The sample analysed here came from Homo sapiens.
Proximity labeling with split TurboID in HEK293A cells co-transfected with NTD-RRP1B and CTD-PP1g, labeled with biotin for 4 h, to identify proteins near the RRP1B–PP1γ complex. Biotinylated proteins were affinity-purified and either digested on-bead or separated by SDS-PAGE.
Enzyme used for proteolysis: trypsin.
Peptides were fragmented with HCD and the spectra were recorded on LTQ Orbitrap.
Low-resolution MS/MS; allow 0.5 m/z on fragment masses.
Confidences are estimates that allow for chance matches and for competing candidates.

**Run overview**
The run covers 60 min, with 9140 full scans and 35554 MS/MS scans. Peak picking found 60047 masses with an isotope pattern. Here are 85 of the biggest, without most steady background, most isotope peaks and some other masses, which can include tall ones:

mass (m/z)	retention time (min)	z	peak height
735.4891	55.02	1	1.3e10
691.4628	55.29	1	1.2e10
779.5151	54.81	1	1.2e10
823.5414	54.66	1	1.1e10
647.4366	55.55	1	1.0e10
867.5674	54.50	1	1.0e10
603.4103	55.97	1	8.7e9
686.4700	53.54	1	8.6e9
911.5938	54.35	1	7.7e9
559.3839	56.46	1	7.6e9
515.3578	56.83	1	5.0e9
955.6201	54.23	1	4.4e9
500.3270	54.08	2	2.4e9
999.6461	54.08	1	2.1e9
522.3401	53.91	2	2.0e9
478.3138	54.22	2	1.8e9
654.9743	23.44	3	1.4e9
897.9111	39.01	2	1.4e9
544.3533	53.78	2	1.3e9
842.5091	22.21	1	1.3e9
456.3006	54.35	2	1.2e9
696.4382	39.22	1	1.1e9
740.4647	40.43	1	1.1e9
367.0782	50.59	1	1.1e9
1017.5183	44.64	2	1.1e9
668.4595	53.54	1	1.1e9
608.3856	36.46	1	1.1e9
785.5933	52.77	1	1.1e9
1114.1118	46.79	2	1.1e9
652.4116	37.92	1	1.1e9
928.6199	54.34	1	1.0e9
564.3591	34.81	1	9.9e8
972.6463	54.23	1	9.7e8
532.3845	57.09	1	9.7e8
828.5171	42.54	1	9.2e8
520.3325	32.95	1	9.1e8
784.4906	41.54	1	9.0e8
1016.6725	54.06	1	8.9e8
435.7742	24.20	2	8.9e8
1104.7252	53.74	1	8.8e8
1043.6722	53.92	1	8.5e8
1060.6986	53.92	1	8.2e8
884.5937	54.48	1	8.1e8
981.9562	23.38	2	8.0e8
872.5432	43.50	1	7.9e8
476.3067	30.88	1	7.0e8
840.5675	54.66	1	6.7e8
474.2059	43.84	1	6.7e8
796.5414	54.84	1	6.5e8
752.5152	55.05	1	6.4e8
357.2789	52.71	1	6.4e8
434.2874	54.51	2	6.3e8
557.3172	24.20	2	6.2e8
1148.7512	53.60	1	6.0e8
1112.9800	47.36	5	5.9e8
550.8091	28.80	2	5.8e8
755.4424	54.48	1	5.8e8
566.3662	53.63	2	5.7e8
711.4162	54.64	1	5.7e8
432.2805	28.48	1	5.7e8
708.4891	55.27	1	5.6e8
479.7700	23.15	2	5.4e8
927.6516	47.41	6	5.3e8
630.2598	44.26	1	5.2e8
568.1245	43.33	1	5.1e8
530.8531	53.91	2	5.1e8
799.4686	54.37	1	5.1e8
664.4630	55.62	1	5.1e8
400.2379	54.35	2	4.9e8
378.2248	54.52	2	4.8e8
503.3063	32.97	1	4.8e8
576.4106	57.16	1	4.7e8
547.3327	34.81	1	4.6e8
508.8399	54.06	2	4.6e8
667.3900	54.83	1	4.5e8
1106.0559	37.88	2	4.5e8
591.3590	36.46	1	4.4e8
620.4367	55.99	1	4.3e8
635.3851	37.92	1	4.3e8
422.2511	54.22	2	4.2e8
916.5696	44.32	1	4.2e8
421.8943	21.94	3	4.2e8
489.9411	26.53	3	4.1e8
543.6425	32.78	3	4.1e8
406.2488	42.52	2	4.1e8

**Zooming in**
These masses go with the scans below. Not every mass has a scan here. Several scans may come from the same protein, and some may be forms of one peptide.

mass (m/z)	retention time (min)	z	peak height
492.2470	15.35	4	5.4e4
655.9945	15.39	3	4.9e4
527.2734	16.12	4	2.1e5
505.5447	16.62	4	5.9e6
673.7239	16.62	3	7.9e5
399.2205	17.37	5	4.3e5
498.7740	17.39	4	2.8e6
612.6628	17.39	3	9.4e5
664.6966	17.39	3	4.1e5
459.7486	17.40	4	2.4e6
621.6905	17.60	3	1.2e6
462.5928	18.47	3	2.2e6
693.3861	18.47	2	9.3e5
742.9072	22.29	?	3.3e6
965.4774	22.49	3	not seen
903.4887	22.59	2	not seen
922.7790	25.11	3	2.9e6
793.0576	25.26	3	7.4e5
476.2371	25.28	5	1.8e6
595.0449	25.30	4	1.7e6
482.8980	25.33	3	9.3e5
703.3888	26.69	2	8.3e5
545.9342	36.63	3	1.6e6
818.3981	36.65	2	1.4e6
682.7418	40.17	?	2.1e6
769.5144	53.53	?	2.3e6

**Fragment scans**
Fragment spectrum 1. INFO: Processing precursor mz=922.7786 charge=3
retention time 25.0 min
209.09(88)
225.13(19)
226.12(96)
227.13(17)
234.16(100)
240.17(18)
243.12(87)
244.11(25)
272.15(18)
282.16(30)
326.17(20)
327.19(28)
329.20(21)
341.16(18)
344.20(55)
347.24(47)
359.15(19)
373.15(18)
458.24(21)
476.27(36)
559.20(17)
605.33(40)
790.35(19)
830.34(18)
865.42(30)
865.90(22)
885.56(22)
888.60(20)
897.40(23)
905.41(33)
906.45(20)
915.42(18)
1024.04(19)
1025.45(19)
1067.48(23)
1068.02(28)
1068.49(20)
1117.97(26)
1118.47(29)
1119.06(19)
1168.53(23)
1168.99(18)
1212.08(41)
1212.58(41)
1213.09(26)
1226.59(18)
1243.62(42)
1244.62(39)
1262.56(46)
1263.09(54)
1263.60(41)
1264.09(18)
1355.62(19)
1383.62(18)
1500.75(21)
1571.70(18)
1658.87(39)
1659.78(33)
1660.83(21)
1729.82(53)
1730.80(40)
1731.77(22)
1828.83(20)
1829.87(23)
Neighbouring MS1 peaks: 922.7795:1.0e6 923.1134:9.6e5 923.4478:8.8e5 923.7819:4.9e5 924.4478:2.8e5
Plausible peptides:
1) NKTSTTSSMVASAEQPRGNVDEELSK: 0.99
Protein: Protein phosphatase inhibitor 2 (PPP1R2, P41236)
Assignments:
ion	m/z
y2	234.16
y3	347.24
y4	476.27
y5	605.33
y11	1243.62
y13	1500.75
y14	1571.70
y15	1658.87
y15++	830.34
y16	1729.82
y16++	865.42
y17	1828.83
y20++	1067.48
y21++	1118.47
y22++	1168.53
y23++	1212.08
y24++	1263.09
b2	243.12
b3	344.20
y3-H2O	329.20
y4-H2O	458.24
y11-NH3	1226.59
b2-H2O	225.13
b2-NH3	226.12
b3-H2O	326.17
b3-NH3	327.19
b8-NH3	790.35
y8-H2O or y17++	915.42
y19++ or b20++	1024.04
y11 isotope	1244.62
y15 isotope	1659.78
y16 isotope	1730.80
y17 isotope	1829.87

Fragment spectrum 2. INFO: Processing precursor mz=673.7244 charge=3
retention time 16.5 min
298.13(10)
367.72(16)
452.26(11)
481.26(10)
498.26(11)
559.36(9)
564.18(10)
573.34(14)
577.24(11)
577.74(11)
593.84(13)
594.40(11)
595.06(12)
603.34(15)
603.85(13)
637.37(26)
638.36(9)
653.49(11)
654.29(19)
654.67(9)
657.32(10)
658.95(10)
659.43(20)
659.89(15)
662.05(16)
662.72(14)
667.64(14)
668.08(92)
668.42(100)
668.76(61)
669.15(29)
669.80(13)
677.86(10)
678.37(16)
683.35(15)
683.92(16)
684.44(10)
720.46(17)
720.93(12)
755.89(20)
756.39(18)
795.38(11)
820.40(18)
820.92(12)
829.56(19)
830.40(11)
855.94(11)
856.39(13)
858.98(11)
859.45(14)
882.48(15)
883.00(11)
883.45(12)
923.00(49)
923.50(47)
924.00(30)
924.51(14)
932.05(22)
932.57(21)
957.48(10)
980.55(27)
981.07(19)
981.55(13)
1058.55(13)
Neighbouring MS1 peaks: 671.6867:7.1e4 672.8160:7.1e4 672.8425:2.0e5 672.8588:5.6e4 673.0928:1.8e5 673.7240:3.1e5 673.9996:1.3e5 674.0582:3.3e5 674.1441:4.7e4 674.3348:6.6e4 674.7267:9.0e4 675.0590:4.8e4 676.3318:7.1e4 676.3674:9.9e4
Plausible peptides:
1) RVIERPPLTQQQAAQKR: 0.99
Protein: Nucleolar protein 8 (NOL8, Q76FK4)
Assignments:
ion	m/z
y5	573.34
y7	829.56
y8	957.48
y9	1058.55
y15++	882.48
y16++	932.05
b4	498.26
b5	654.29
b11++	659.89
b15++	858.98
b16++	923.00
b5-NH3	637.37
b8++ or b4-NH3	481.26
y12++ or y6-H2O	683.35
precursor-H2O+++	668.08
b5-NH3 isotope	638.36
y7 isotope	830.40

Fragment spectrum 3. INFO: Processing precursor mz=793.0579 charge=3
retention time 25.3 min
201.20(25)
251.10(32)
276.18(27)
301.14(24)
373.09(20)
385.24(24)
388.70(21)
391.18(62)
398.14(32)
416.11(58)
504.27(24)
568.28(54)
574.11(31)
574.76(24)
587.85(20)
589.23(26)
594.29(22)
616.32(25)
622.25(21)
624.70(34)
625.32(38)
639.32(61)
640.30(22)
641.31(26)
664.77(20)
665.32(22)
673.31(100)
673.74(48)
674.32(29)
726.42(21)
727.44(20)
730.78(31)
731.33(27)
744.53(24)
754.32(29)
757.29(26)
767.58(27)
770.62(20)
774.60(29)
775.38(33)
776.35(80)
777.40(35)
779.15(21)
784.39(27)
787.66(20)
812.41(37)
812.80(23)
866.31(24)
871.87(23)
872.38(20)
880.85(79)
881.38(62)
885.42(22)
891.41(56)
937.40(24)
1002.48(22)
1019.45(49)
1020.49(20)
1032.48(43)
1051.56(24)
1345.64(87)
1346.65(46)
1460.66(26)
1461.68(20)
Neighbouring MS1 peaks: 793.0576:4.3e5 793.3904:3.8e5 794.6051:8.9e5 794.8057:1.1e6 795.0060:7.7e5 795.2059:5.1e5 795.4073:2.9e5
Plausible peptides:
1) FKDIIHYDPTKQDHATYER: 0.99
Protein: Nucleolar protein 8 (NOL8, Q76FK4)
Assignments:
ion	m/z
y4	568.28
y5	639.32
y6	776.35
y6++	388.70
y7	891.41
y8	1019.45
y9++	574.11
y10++	624.70
y11	1345.64
y11++	673.31
y12	1460.66
y12++	730.78
y13++	812.41
y14++	880.85
y14+++	587.85
y15++	937.40
y17++	1051.56
b2	276.18
b3	391.18
b4	504.27
b6	754.32
b8	1032.48
y5-NH3	622.25
y8-NH3	1002.48
y14-H2O++	871.87
b3-H2O	373.09
a6	726.42
y11-NH3++ or y11-H2O++	664.77
y5 isotope	640.30
y6 isotope	777.40
y8 isotope	1020.49
y11 isotope	1346.65
y12 isotope	1461.68

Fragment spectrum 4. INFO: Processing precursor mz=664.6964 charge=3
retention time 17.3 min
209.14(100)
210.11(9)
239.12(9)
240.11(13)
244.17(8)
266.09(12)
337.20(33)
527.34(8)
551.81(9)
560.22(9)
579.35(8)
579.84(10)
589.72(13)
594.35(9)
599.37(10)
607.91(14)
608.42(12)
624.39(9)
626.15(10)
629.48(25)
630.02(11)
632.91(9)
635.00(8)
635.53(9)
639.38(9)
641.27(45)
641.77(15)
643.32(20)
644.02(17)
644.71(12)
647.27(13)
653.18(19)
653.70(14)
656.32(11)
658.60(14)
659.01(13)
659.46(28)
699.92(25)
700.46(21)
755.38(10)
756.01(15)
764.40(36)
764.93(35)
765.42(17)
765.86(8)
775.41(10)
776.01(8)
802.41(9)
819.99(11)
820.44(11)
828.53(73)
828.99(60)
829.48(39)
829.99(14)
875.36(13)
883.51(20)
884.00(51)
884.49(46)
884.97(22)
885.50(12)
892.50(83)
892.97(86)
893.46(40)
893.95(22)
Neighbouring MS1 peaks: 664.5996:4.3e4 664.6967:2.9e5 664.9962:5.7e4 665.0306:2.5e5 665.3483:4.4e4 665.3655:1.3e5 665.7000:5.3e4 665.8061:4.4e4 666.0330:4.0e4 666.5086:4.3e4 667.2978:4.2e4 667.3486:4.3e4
Plausible peptides:
1) AHQKELAAQLNEEAKRR: 0.99
Protein: FACT complex subunit SPT16 (SUPT16H, Q9Y5B9)
Assignments:
ion	m/z
y5	659.46
y10++	607.91
y11++	643.32
y12++	699.92
y13++	764.40
y14++	828.53
y15++	892.97
y16+++	641.27
b2	209.14
b3	337.20
b5	594.35

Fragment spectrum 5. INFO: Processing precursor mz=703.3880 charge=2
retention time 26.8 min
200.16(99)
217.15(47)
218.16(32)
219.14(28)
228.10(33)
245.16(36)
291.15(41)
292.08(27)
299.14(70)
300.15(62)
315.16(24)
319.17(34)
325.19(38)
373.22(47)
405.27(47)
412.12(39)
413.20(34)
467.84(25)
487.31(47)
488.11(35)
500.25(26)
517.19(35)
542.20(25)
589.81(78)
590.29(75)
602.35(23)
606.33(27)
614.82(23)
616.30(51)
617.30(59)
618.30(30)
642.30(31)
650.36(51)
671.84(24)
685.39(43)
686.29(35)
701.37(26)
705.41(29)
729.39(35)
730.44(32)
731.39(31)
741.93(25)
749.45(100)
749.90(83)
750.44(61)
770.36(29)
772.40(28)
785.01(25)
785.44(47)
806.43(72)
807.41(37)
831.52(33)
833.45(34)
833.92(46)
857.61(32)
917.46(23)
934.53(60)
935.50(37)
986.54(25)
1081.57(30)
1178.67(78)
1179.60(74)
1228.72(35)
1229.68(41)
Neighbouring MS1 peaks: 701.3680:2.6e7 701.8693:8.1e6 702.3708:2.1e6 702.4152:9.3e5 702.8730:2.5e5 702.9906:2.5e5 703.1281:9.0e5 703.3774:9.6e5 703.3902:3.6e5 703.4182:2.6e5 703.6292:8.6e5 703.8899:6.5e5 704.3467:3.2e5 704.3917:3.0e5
Plausible peptides:
1) NLPFKTSGLETAK: 0.99
Protein: Nucleolar protein 8 (NOL8, Q76FK4)
Assignments:
ion	m/z
y3	319.17
y7	705.41
y8	806.43
y9	934.53
y9++	467.84
y10	1081.57
y11	1178.67
y11++	589.81
b2	228.10
b3	325.19
b6	701.37
y9-NH3	917.46
b7-H2O	770.36
a2 or y2-H2O	200.16
y8 isotope	807.41
y9 isotope	935.50

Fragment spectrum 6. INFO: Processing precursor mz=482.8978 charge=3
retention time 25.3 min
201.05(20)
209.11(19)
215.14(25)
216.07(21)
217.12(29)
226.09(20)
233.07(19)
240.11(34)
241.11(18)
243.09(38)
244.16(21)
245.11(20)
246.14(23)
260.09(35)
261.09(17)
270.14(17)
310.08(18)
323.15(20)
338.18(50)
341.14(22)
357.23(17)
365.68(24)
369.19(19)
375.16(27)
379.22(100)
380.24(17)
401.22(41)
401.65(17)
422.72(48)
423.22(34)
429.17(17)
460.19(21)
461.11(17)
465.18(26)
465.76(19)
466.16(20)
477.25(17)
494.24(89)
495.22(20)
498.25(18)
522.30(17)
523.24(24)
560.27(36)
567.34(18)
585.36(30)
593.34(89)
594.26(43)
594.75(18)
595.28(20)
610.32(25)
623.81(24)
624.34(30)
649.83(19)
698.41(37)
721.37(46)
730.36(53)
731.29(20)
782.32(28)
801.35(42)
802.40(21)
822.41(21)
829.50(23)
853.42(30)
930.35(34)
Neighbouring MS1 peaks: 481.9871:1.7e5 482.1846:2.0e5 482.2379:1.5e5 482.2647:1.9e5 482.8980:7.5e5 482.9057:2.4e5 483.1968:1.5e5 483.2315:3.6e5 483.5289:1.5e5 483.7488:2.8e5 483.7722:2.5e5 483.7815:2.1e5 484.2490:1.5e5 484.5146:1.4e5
Plausible peptides:
1) MQGSLEAHVN[+0.9840]GFR: 0.90
Protein: FACT complex subunit SPT16 (SUPT16H, Q9Y5B9)
Assignments:
ion	m/z
y3	379.22
y4	494.24
y5	593.34
y6	730.36
y6++	365.68
y7	801.35
y7++	401.22
y8	930.35
y8++	465.76
y9++	522.30
y11++	594.75
b2	260.09
b2-NH3	243.09
y3 isotope	380.24
y4 isotope	495.22
y6 isotope	731.29
y7 isotope	802.40

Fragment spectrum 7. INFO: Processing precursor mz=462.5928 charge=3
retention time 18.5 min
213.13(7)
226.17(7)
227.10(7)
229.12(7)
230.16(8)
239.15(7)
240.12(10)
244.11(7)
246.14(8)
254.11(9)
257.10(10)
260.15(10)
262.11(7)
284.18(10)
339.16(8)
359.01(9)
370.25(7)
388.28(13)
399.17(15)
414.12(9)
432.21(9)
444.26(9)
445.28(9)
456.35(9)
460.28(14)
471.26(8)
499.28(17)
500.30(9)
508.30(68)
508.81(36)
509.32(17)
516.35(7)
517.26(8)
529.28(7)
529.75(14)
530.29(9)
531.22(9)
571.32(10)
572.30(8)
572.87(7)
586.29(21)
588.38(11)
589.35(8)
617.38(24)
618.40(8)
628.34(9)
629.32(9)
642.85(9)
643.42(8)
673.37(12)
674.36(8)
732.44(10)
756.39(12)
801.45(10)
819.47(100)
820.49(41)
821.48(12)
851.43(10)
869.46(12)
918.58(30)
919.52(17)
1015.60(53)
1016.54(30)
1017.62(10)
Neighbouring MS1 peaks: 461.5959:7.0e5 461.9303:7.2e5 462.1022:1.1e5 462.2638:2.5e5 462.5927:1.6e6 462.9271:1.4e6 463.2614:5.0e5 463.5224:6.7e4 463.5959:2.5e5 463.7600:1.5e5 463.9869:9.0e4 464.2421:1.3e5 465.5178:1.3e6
Plausible peptides:
1) SSPVPVSDTQKLK: 0.99
Protein: Nucleolar protein 8 (NOL8, Q76FK4)
Assignments:
ion	m/z
y2	260.15
y3	388.28
y4	516.35
y5	617.38
y6	732.44
y7	819.47
y8	918.58
y9	1015.60
y9++	508.30
b6++	284.18
y3-H2O	370.25
b3-H2O	254.11
a3	244.11
y4-NH3 or y9-H2O++	499.28
y5 isotope	618.40
y7 isotope	820.49
y8 isotope	919.52
y9 isotope	1016.54

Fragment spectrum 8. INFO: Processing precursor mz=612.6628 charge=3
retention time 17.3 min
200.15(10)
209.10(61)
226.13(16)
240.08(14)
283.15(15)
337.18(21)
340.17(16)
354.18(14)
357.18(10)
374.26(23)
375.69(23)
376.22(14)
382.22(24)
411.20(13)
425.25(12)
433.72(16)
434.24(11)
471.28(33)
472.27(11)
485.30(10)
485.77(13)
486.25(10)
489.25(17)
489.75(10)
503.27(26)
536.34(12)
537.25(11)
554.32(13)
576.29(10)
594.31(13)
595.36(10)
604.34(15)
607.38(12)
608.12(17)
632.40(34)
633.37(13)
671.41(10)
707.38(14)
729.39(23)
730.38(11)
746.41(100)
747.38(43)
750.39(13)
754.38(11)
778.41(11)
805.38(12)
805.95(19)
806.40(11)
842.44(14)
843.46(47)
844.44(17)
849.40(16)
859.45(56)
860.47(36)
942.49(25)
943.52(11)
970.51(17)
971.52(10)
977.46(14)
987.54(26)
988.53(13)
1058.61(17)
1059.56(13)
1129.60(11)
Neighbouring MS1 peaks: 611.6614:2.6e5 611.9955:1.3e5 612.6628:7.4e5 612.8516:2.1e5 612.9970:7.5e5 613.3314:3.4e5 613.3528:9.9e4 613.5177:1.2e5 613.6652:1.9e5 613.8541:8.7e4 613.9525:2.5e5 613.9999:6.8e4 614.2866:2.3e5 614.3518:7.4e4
Against scan 4, the neutral mass is about 156.10 Da lighter. Recurring here: scan 4's b2, b3 and b5. Shifted by that mass: scan 4's y5 to 503.27 (y4 here).
Plausible peptides:
1) AHQKELAAQLNEEAKR: 0.99
Protein: FACT complex subunit SPT16 (SUPT16H, Q9Y5B9)
Assignments:
ion	m/z
y3	374.26
y4	503.27
y5	632.40
y6	746.41
y7	859.45
y8	987.54
y9	1058.61
y10	1129.60
b2	209.10
b3	337.18
b5	594.31
b6	707.38
b7	778.41
b8	849.40
b8++	425.25
b9	977.46
b9++	489.25
y6-NH3	729.39
y7-NH3	842.44
y8-NH3	970.51
b5-H2O	576.29
y4-H2O or y8-H2O++	485.30
y13++ or a7	750.39
y5 isotope	633.37
y6-NH3 isotope	730.38
y6 isotope	747.38
y7 isotope	860.47
y8-NH3 isotope	971.52
y8 isotope	988.53
y9 isotope	1059.56

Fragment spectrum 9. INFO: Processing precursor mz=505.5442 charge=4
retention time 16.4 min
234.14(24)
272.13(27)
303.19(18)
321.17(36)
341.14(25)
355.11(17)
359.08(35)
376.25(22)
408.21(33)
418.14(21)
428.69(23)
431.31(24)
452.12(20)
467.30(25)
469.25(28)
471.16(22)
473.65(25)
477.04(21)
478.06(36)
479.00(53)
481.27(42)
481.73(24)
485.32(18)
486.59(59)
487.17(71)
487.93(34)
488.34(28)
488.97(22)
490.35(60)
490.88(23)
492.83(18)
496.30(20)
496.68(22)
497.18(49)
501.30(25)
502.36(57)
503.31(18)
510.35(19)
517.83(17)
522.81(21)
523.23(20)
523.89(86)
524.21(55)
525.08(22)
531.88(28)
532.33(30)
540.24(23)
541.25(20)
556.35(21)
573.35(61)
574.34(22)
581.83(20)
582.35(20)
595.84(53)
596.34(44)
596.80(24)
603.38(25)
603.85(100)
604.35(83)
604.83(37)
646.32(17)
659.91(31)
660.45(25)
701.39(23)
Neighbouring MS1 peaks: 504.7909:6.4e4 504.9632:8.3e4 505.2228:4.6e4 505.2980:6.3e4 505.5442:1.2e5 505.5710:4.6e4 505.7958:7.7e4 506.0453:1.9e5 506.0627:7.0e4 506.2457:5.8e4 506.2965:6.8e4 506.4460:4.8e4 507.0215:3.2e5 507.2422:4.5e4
Plausible peptides:
1) RVIERPPLTQQQAAQKR: 0.99
Protein: Nucleolar protein 8 (NOL8, Q76FK4)
Assignments:
ion	m/z
y2	303.19
y3	431.31
y4	502.36
y5	573.35
y6	701.39
b8++	481.27
b9++	531.88
b10++	595.84
b11++	659.91
y4 isotope	503.31
y5 isotope	574.34

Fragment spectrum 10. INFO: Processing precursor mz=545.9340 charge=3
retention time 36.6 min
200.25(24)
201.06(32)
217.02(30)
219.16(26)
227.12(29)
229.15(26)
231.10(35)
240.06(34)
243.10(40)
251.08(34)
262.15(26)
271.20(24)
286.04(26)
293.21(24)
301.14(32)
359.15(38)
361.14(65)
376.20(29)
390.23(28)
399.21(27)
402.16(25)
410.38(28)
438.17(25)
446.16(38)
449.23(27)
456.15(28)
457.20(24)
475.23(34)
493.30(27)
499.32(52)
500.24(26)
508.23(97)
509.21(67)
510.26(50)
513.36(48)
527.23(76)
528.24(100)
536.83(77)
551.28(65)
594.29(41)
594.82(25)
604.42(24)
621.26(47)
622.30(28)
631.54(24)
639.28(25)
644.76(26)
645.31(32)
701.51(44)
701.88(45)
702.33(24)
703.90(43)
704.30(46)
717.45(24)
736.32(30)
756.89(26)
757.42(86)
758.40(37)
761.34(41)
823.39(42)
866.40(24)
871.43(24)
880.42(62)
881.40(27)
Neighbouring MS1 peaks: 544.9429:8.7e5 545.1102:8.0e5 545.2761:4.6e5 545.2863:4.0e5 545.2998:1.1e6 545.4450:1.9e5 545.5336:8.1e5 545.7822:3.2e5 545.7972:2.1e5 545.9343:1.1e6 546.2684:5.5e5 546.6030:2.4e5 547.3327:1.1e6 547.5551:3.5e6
Plausible peptides:
1) NDERLQGSDLFWR: 0.99
Protein: Nucleolar protein 8 (NOL8, Q76FK4)
Assignments:
ion	m/z
y2	361.14
y3	508.23
y4	621.26
y5	736.32
y6	823.39
y7	880.42
y10++	639.28
y11++	704.30
y12++	761.34
b3	359.15
y7 isotope	881.40

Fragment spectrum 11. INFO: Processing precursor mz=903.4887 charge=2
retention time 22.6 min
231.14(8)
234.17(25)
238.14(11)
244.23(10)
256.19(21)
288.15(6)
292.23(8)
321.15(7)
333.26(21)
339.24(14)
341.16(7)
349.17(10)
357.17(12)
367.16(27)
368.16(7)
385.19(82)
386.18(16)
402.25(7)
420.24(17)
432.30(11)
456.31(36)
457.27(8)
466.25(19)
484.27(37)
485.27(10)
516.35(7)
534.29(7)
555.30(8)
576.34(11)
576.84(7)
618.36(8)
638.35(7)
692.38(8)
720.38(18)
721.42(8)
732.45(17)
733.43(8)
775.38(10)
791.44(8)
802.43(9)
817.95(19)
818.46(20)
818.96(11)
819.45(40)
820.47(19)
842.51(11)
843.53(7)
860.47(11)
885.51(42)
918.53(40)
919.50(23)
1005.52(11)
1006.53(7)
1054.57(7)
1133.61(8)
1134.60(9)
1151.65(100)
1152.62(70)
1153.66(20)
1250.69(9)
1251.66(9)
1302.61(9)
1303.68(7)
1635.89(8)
Plausible peptides:
1) AVPGTEVPGHKNWVVSK as its M+1 isotope: 0.99
Protein: Nucleolar protein 8 (NOL8, Q76FK4)
Assignments:
ion	m/z
y2	234.17
y3	333.26
y4	432.30
y5	618.36
y6	732.45
y7	860.47
y9	1054.57
y10	1151.65
y10++	576.34
y11	1250.69
y15++	817.95
b6	555.30
y7-H2O	842.51
y10-H2O	1133.61
y10-NH3	1134.60
y10 isotope	1152.62

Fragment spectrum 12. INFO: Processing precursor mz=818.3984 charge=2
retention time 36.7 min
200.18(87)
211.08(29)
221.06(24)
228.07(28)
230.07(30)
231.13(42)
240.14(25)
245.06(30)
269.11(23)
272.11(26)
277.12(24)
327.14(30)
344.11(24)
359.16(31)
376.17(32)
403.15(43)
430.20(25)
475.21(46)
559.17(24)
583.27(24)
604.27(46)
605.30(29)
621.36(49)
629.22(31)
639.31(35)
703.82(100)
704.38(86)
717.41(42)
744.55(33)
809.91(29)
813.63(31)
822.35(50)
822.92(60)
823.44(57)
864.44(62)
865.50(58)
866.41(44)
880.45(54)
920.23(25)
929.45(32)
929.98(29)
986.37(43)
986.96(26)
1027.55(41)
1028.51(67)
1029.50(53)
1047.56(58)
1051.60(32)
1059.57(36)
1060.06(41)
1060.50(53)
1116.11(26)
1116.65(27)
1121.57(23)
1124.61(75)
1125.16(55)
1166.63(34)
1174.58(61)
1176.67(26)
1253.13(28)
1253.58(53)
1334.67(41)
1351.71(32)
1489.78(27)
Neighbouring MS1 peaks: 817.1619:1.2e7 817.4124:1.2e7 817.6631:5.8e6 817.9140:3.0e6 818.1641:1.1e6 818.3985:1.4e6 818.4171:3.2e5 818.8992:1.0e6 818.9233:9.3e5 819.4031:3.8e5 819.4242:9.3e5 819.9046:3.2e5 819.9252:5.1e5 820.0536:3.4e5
Same neutral mass as scan 10, in a different charge state and at about the same time. Shared peaks include scan 10's b3, y4, y6, y7, y10++ and y11++.
Plausible peptides:
1) NDERLQGSDLFWR: 0.99
Protein: Nucleolar protein 8 (NOL8, Q76FK4)
Assignments:
ion	m/z
y4	621.36
y6	823.44
y7	880.45
y9	1121.57
y10++	639.31
y11++	703.82
b2	230.07
b3	359.16
y2-NH3	344.11

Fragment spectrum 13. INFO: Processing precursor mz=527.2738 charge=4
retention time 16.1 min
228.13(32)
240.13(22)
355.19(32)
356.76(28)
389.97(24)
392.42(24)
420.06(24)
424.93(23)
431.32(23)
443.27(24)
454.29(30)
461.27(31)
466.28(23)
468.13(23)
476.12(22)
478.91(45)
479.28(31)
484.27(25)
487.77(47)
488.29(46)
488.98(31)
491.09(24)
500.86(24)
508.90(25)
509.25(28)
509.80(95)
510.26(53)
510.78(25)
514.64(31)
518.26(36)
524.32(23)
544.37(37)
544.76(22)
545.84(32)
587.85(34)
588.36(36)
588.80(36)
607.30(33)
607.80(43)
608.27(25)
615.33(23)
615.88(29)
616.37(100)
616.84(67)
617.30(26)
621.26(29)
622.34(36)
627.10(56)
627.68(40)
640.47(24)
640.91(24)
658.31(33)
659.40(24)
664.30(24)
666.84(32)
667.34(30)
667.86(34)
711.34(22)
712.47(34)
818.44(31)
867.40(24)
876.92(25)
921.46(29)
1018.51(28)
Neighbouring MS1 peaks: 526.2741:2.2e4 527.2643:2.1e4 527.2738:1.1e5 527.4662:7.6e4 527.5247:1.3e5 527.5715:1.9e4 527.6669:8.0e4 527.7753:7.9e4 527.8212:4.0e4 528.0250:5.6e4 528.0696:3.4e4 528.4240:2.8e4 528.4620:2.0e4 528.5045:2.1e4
Plausible peptides:
1) VQKDESSTGSLAMSTRPRR: 0.99
Protein: Nucleolar protein 8 (NOL8, Q76FK4)
Assignments:
ion	m/z
y9++	544.37
y10++	587.85
y10+++	392.42
y11++	616.37
y12++	666.84
y15++	818.44
y17+++	627.10
b2	228.13
b10++	510.26
b13++	667.86
b14++	711.34

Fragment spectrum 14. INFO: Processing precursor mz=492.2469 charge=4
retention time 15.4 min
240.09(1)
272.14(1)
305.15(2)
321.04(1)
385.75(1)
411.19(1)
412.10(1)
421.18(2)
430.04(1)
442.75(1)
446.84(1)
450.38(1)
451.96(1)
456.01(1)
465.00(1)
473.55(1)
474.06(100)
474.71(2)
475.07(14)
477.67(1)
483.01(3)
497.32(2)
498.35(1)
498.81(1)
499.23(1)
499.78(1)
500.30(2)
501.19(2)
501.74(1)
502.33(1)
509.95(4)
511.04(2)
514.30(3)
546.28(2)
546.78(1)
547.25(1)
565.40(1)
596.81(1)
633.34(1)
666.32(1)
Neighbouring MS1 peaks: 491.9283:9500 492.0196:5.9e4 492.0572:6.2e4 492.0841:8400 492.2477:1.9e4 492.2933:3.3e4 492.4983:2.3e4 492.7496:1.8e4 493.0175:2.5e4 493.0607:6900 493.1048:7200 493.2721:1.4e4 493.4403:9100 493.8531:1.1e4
Plausible peptides:
1) VQKDESSTGSLAM[+15.9949]STRPR: 0.90
Protein: Nucleolar protein 8 (NOL8, Q76FK4)
Assignments:
ion	m/z
y8++	474.06

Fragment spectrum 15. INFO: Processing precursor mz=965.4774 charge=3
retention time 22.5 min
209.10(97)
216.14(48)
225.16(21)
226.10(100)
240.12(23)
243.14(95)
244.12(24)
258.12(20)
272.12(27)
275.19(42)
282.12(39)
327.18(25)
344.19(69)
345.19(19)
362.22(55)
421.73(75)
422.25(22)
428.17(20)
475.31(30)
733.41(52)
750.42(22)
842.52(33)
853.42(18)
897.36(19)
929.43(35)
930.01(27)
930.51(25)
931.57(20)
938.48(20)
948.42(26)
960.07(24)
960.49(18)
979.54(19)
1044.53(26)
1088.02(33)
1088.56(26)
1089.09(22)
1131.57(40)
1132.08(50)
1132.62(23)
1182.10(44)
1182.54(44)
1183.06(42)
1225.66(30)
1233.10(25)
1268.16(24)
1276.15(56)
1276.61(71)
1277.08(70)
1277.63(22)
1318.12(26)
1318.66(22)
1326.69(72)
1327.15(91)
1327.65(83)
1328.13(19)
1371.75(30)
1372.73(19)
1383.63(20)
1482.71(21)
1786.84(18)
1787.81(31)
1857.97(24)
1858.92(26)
Against scan 1, the neutral mass is about 128.10 Da heavier. The peaks in common include that scan's b2 and b3. Moved by the same mass: that scan's y2 to 362.22 (y3 here), y3 to 475.31 (y4 here), y5 to 733.41 (y6 here), y11 to 1371.75 (y12 here), y15 to 1786.84 (y16 here).
Plausible peptides:
1) NKTSTTSSMVASAEQPRGNVDEELSKK: 0.99
Protein: Protein phosphatase inhibitor 2 (PPP1R2, P41236)
Assignments:
ion	m/z
y2	275.19
y3	362.22
y4	475.31
y6	733.41
y12	1371.75
y13++	750.42
y16	1786.84
y17	1857.97
y17++	929.43
y20++	1088.02
y21++	1131.57
y22++	1182.10
y23++	1233.10
y24++	1276.61
y25++	1326.69
b2	243.14
b3	344.19
b4++	216.14
b9	938.48
y13-NH3	1482.71
b2-H2O	225.16
b2-NH3	226.10
b3-NH3	327.18
y19++ or y9-NH3	1044.53
y25-NH3++ or y25-H2O++	1318.12
y12 isotope	1372.73
y17 isotope	1858.92

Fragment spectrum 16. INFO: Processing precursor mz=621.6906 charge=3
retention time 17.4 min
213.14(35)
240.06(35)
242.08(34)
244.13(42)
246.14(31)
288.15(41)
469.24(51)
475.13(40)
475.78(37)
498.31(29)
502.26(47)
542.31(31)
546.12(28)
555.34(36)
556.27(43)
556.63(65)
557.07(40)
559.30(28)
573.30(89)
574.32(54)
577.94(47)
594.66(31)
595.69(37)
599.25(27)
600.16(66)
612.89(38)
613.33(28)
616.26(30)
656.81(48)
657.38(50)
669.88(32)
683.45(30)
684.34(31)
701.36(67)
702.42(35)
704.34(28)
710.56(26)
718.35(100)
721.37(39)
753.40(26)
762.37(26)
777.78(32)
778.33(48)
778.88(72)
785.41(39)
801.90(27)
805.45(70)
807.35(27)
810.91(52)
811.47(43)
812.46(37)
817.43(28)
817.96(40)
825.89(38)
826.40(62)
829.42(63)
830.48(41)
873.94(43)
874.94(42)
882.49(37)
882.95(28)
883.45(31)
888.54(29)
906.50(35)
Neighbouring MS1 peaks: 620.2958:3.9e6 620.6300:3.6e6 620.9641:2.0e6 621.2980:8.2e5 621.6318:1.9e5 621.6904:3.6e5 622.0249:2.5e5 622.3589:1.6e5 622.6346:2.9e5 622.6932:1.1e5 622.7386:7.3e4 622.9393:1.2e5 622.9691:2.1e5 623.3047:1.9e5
Relative to scan 9, the neutral mass is about 156.10 Da lighter. Shared peaks include that scan's y4, y5 and y6.
Plausible peptides:
1) VIERPPLTQQQAAQKR: 0.99
Protein: Nucleolar protein 8 (NOL8, Q76FK4)
Assignments:
ion	m/z
y4	502.26
y5	573.30
y6	701.36
y7	829.42
y12++	683.45
y14++	826.40
y15++	882.49
b2	213.14
b4	498.31
b7	805.45
b8	906.50
y5-H2O	555.34
y7-H2O	811.47
b8-H2O	888.54
y14-NH3++ or y14-H2O++	817.43
y6 isotope	702.42
y7 isotope	830.48

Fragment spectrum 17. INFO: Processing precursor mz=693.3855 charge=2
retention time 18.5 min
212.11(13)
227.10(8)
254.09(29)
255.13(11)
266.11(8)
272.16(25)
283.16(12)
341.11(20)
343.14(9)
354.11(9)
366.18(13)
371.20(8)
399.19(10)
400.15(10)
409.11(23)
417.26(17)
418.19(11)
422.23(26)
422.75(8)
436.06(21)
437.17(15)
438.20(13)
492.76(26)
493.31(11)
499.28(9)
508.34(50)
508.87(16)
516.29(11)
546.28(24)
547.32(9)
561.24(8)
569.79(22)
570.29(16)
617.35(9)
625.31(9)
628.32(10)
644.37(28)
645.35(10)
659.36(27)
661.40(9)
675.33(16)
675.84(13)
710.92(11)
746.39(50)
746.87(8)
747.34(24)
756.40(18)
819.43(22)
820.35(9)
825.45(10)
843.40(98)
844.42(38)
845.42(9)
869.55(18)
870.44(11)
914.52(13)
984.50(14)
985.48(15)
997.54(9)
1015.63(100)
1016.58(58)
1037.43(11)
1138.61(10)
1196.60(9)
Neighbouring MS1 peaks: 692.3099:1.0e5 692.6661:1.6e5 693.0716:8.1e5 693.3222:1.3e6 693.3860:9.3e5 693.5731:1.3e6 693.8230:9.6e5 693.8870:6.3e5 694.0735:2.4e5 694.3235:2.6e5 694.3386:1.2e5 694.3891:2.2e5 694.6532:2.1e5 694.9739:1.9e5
The same neutral mass as scan 7, in a different charge state and at about the same time. Recurring here: scan 7's y4, y5, y7, y9 and y9++.
Plausible peptides:
1) SSPVPVSDTQKLK: 0.90
Protein: Nucleolar protein 8 (NOL8, Q76FK4)
Assignments:
ion	m/z
y4	516.29
y5	617.35
y7	819.43
y9	1015.63
y9++	508.34
b3	272.16
b4	371.20
b3-H2O	254.09
a4	343.14
y4-NH3 or y9-H2O++	499.28
y7 isotope	820.35
y9 isotope	1016.58

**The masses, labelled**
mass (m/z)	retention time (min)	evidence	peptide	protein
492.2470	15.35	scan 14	VQKDESSTGSLAM[+15.9949]STRPR	NOL8
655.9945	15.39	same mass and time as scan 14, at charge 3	VQKDESSTGSLAM[+15.9949]STRPR	NOL8
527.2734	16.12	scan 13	VQKDESSTGSLAMSTRPRR	NOL8
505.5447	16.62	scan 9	RVIERPPLTQQQAAQKR	NOL8
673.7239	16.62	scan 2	RVIERPPLTQQQAAQKR	NOL8
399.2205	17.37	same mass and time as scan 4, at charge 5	AHQKELAAQLNEEAKRR	SUPT16H
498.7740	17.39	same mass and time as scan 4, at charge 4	AHQKELAAQLNEEAKRR	SUPT16H
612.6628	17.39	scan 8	AHQKELAAQLNEEAKR	SUPT16H
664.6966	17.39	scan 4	AHQKELAAQLNEEAKRR	SUPT16H
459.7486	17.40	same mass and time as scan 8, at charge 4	AHQKELAAQLNEEAKR	SUPT16H
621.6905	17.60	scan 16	VIERPPLTQQQAAQKR	NOL8
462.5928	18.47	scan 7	SSPVPVSDTQKLK	NOL8
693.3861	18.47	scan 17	SSPVPVSDTQKLK	NOL8
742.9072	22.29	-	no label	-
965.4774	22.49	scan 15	NKTSTTSSMVASAEQPRGNVDEELSKK	PPP1R2
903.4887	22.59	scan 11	AVPGTEVPGHKNWVVSK as its M+1 isotope	NOL8
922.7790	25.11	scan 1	NKTSTTSSMVASAEQPRGNVDEELSK	PPP1R2
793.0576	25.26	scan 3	FKDIIHYDPTKQDHATYER	NOL8
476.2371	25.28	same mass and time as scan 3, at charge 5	FKDIIHYDPTKQDHATYER	NOL8
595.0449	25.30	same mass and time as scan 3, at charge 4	FKDIIHYDPTKQDHATYER	NOL8
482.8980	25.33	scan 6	MQGSLEAHVN[+0.9840]GFR	SUPT16H
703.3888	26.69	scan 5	NLPFKTSGLETAK	NOL8
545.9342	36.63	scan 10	NDERLQGSDLFWR	NOL8
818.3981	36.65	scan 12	NDERLQGSDLFWR	NOL8
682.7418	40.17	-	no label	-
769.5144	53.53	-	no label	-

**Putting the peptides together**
- Scans 1 and 15: 2 peptides of Protein phosphatase inhibitor 2 (PPP1R2, P41236). These scans cover residues 17-43 of its 205 residues.
- Scans 2, 3, 5, 7, 9, 10, 11, 12, 13, 14, 16 and 17: 9 peptides of Nucleolar protein 8 (NOL8, Q76FK4). These scans cover residues 129-145, 223-257, 267-292, 941-959 and 1119-1131 of its 1167 residues.
- Scans 4, 6 and 8: 3 peptides of FACT complex subunit SPT16 (SUPT16H, Q9Y5B9). These scans cover residues 476-492 and 676-688 of its 1047 residues.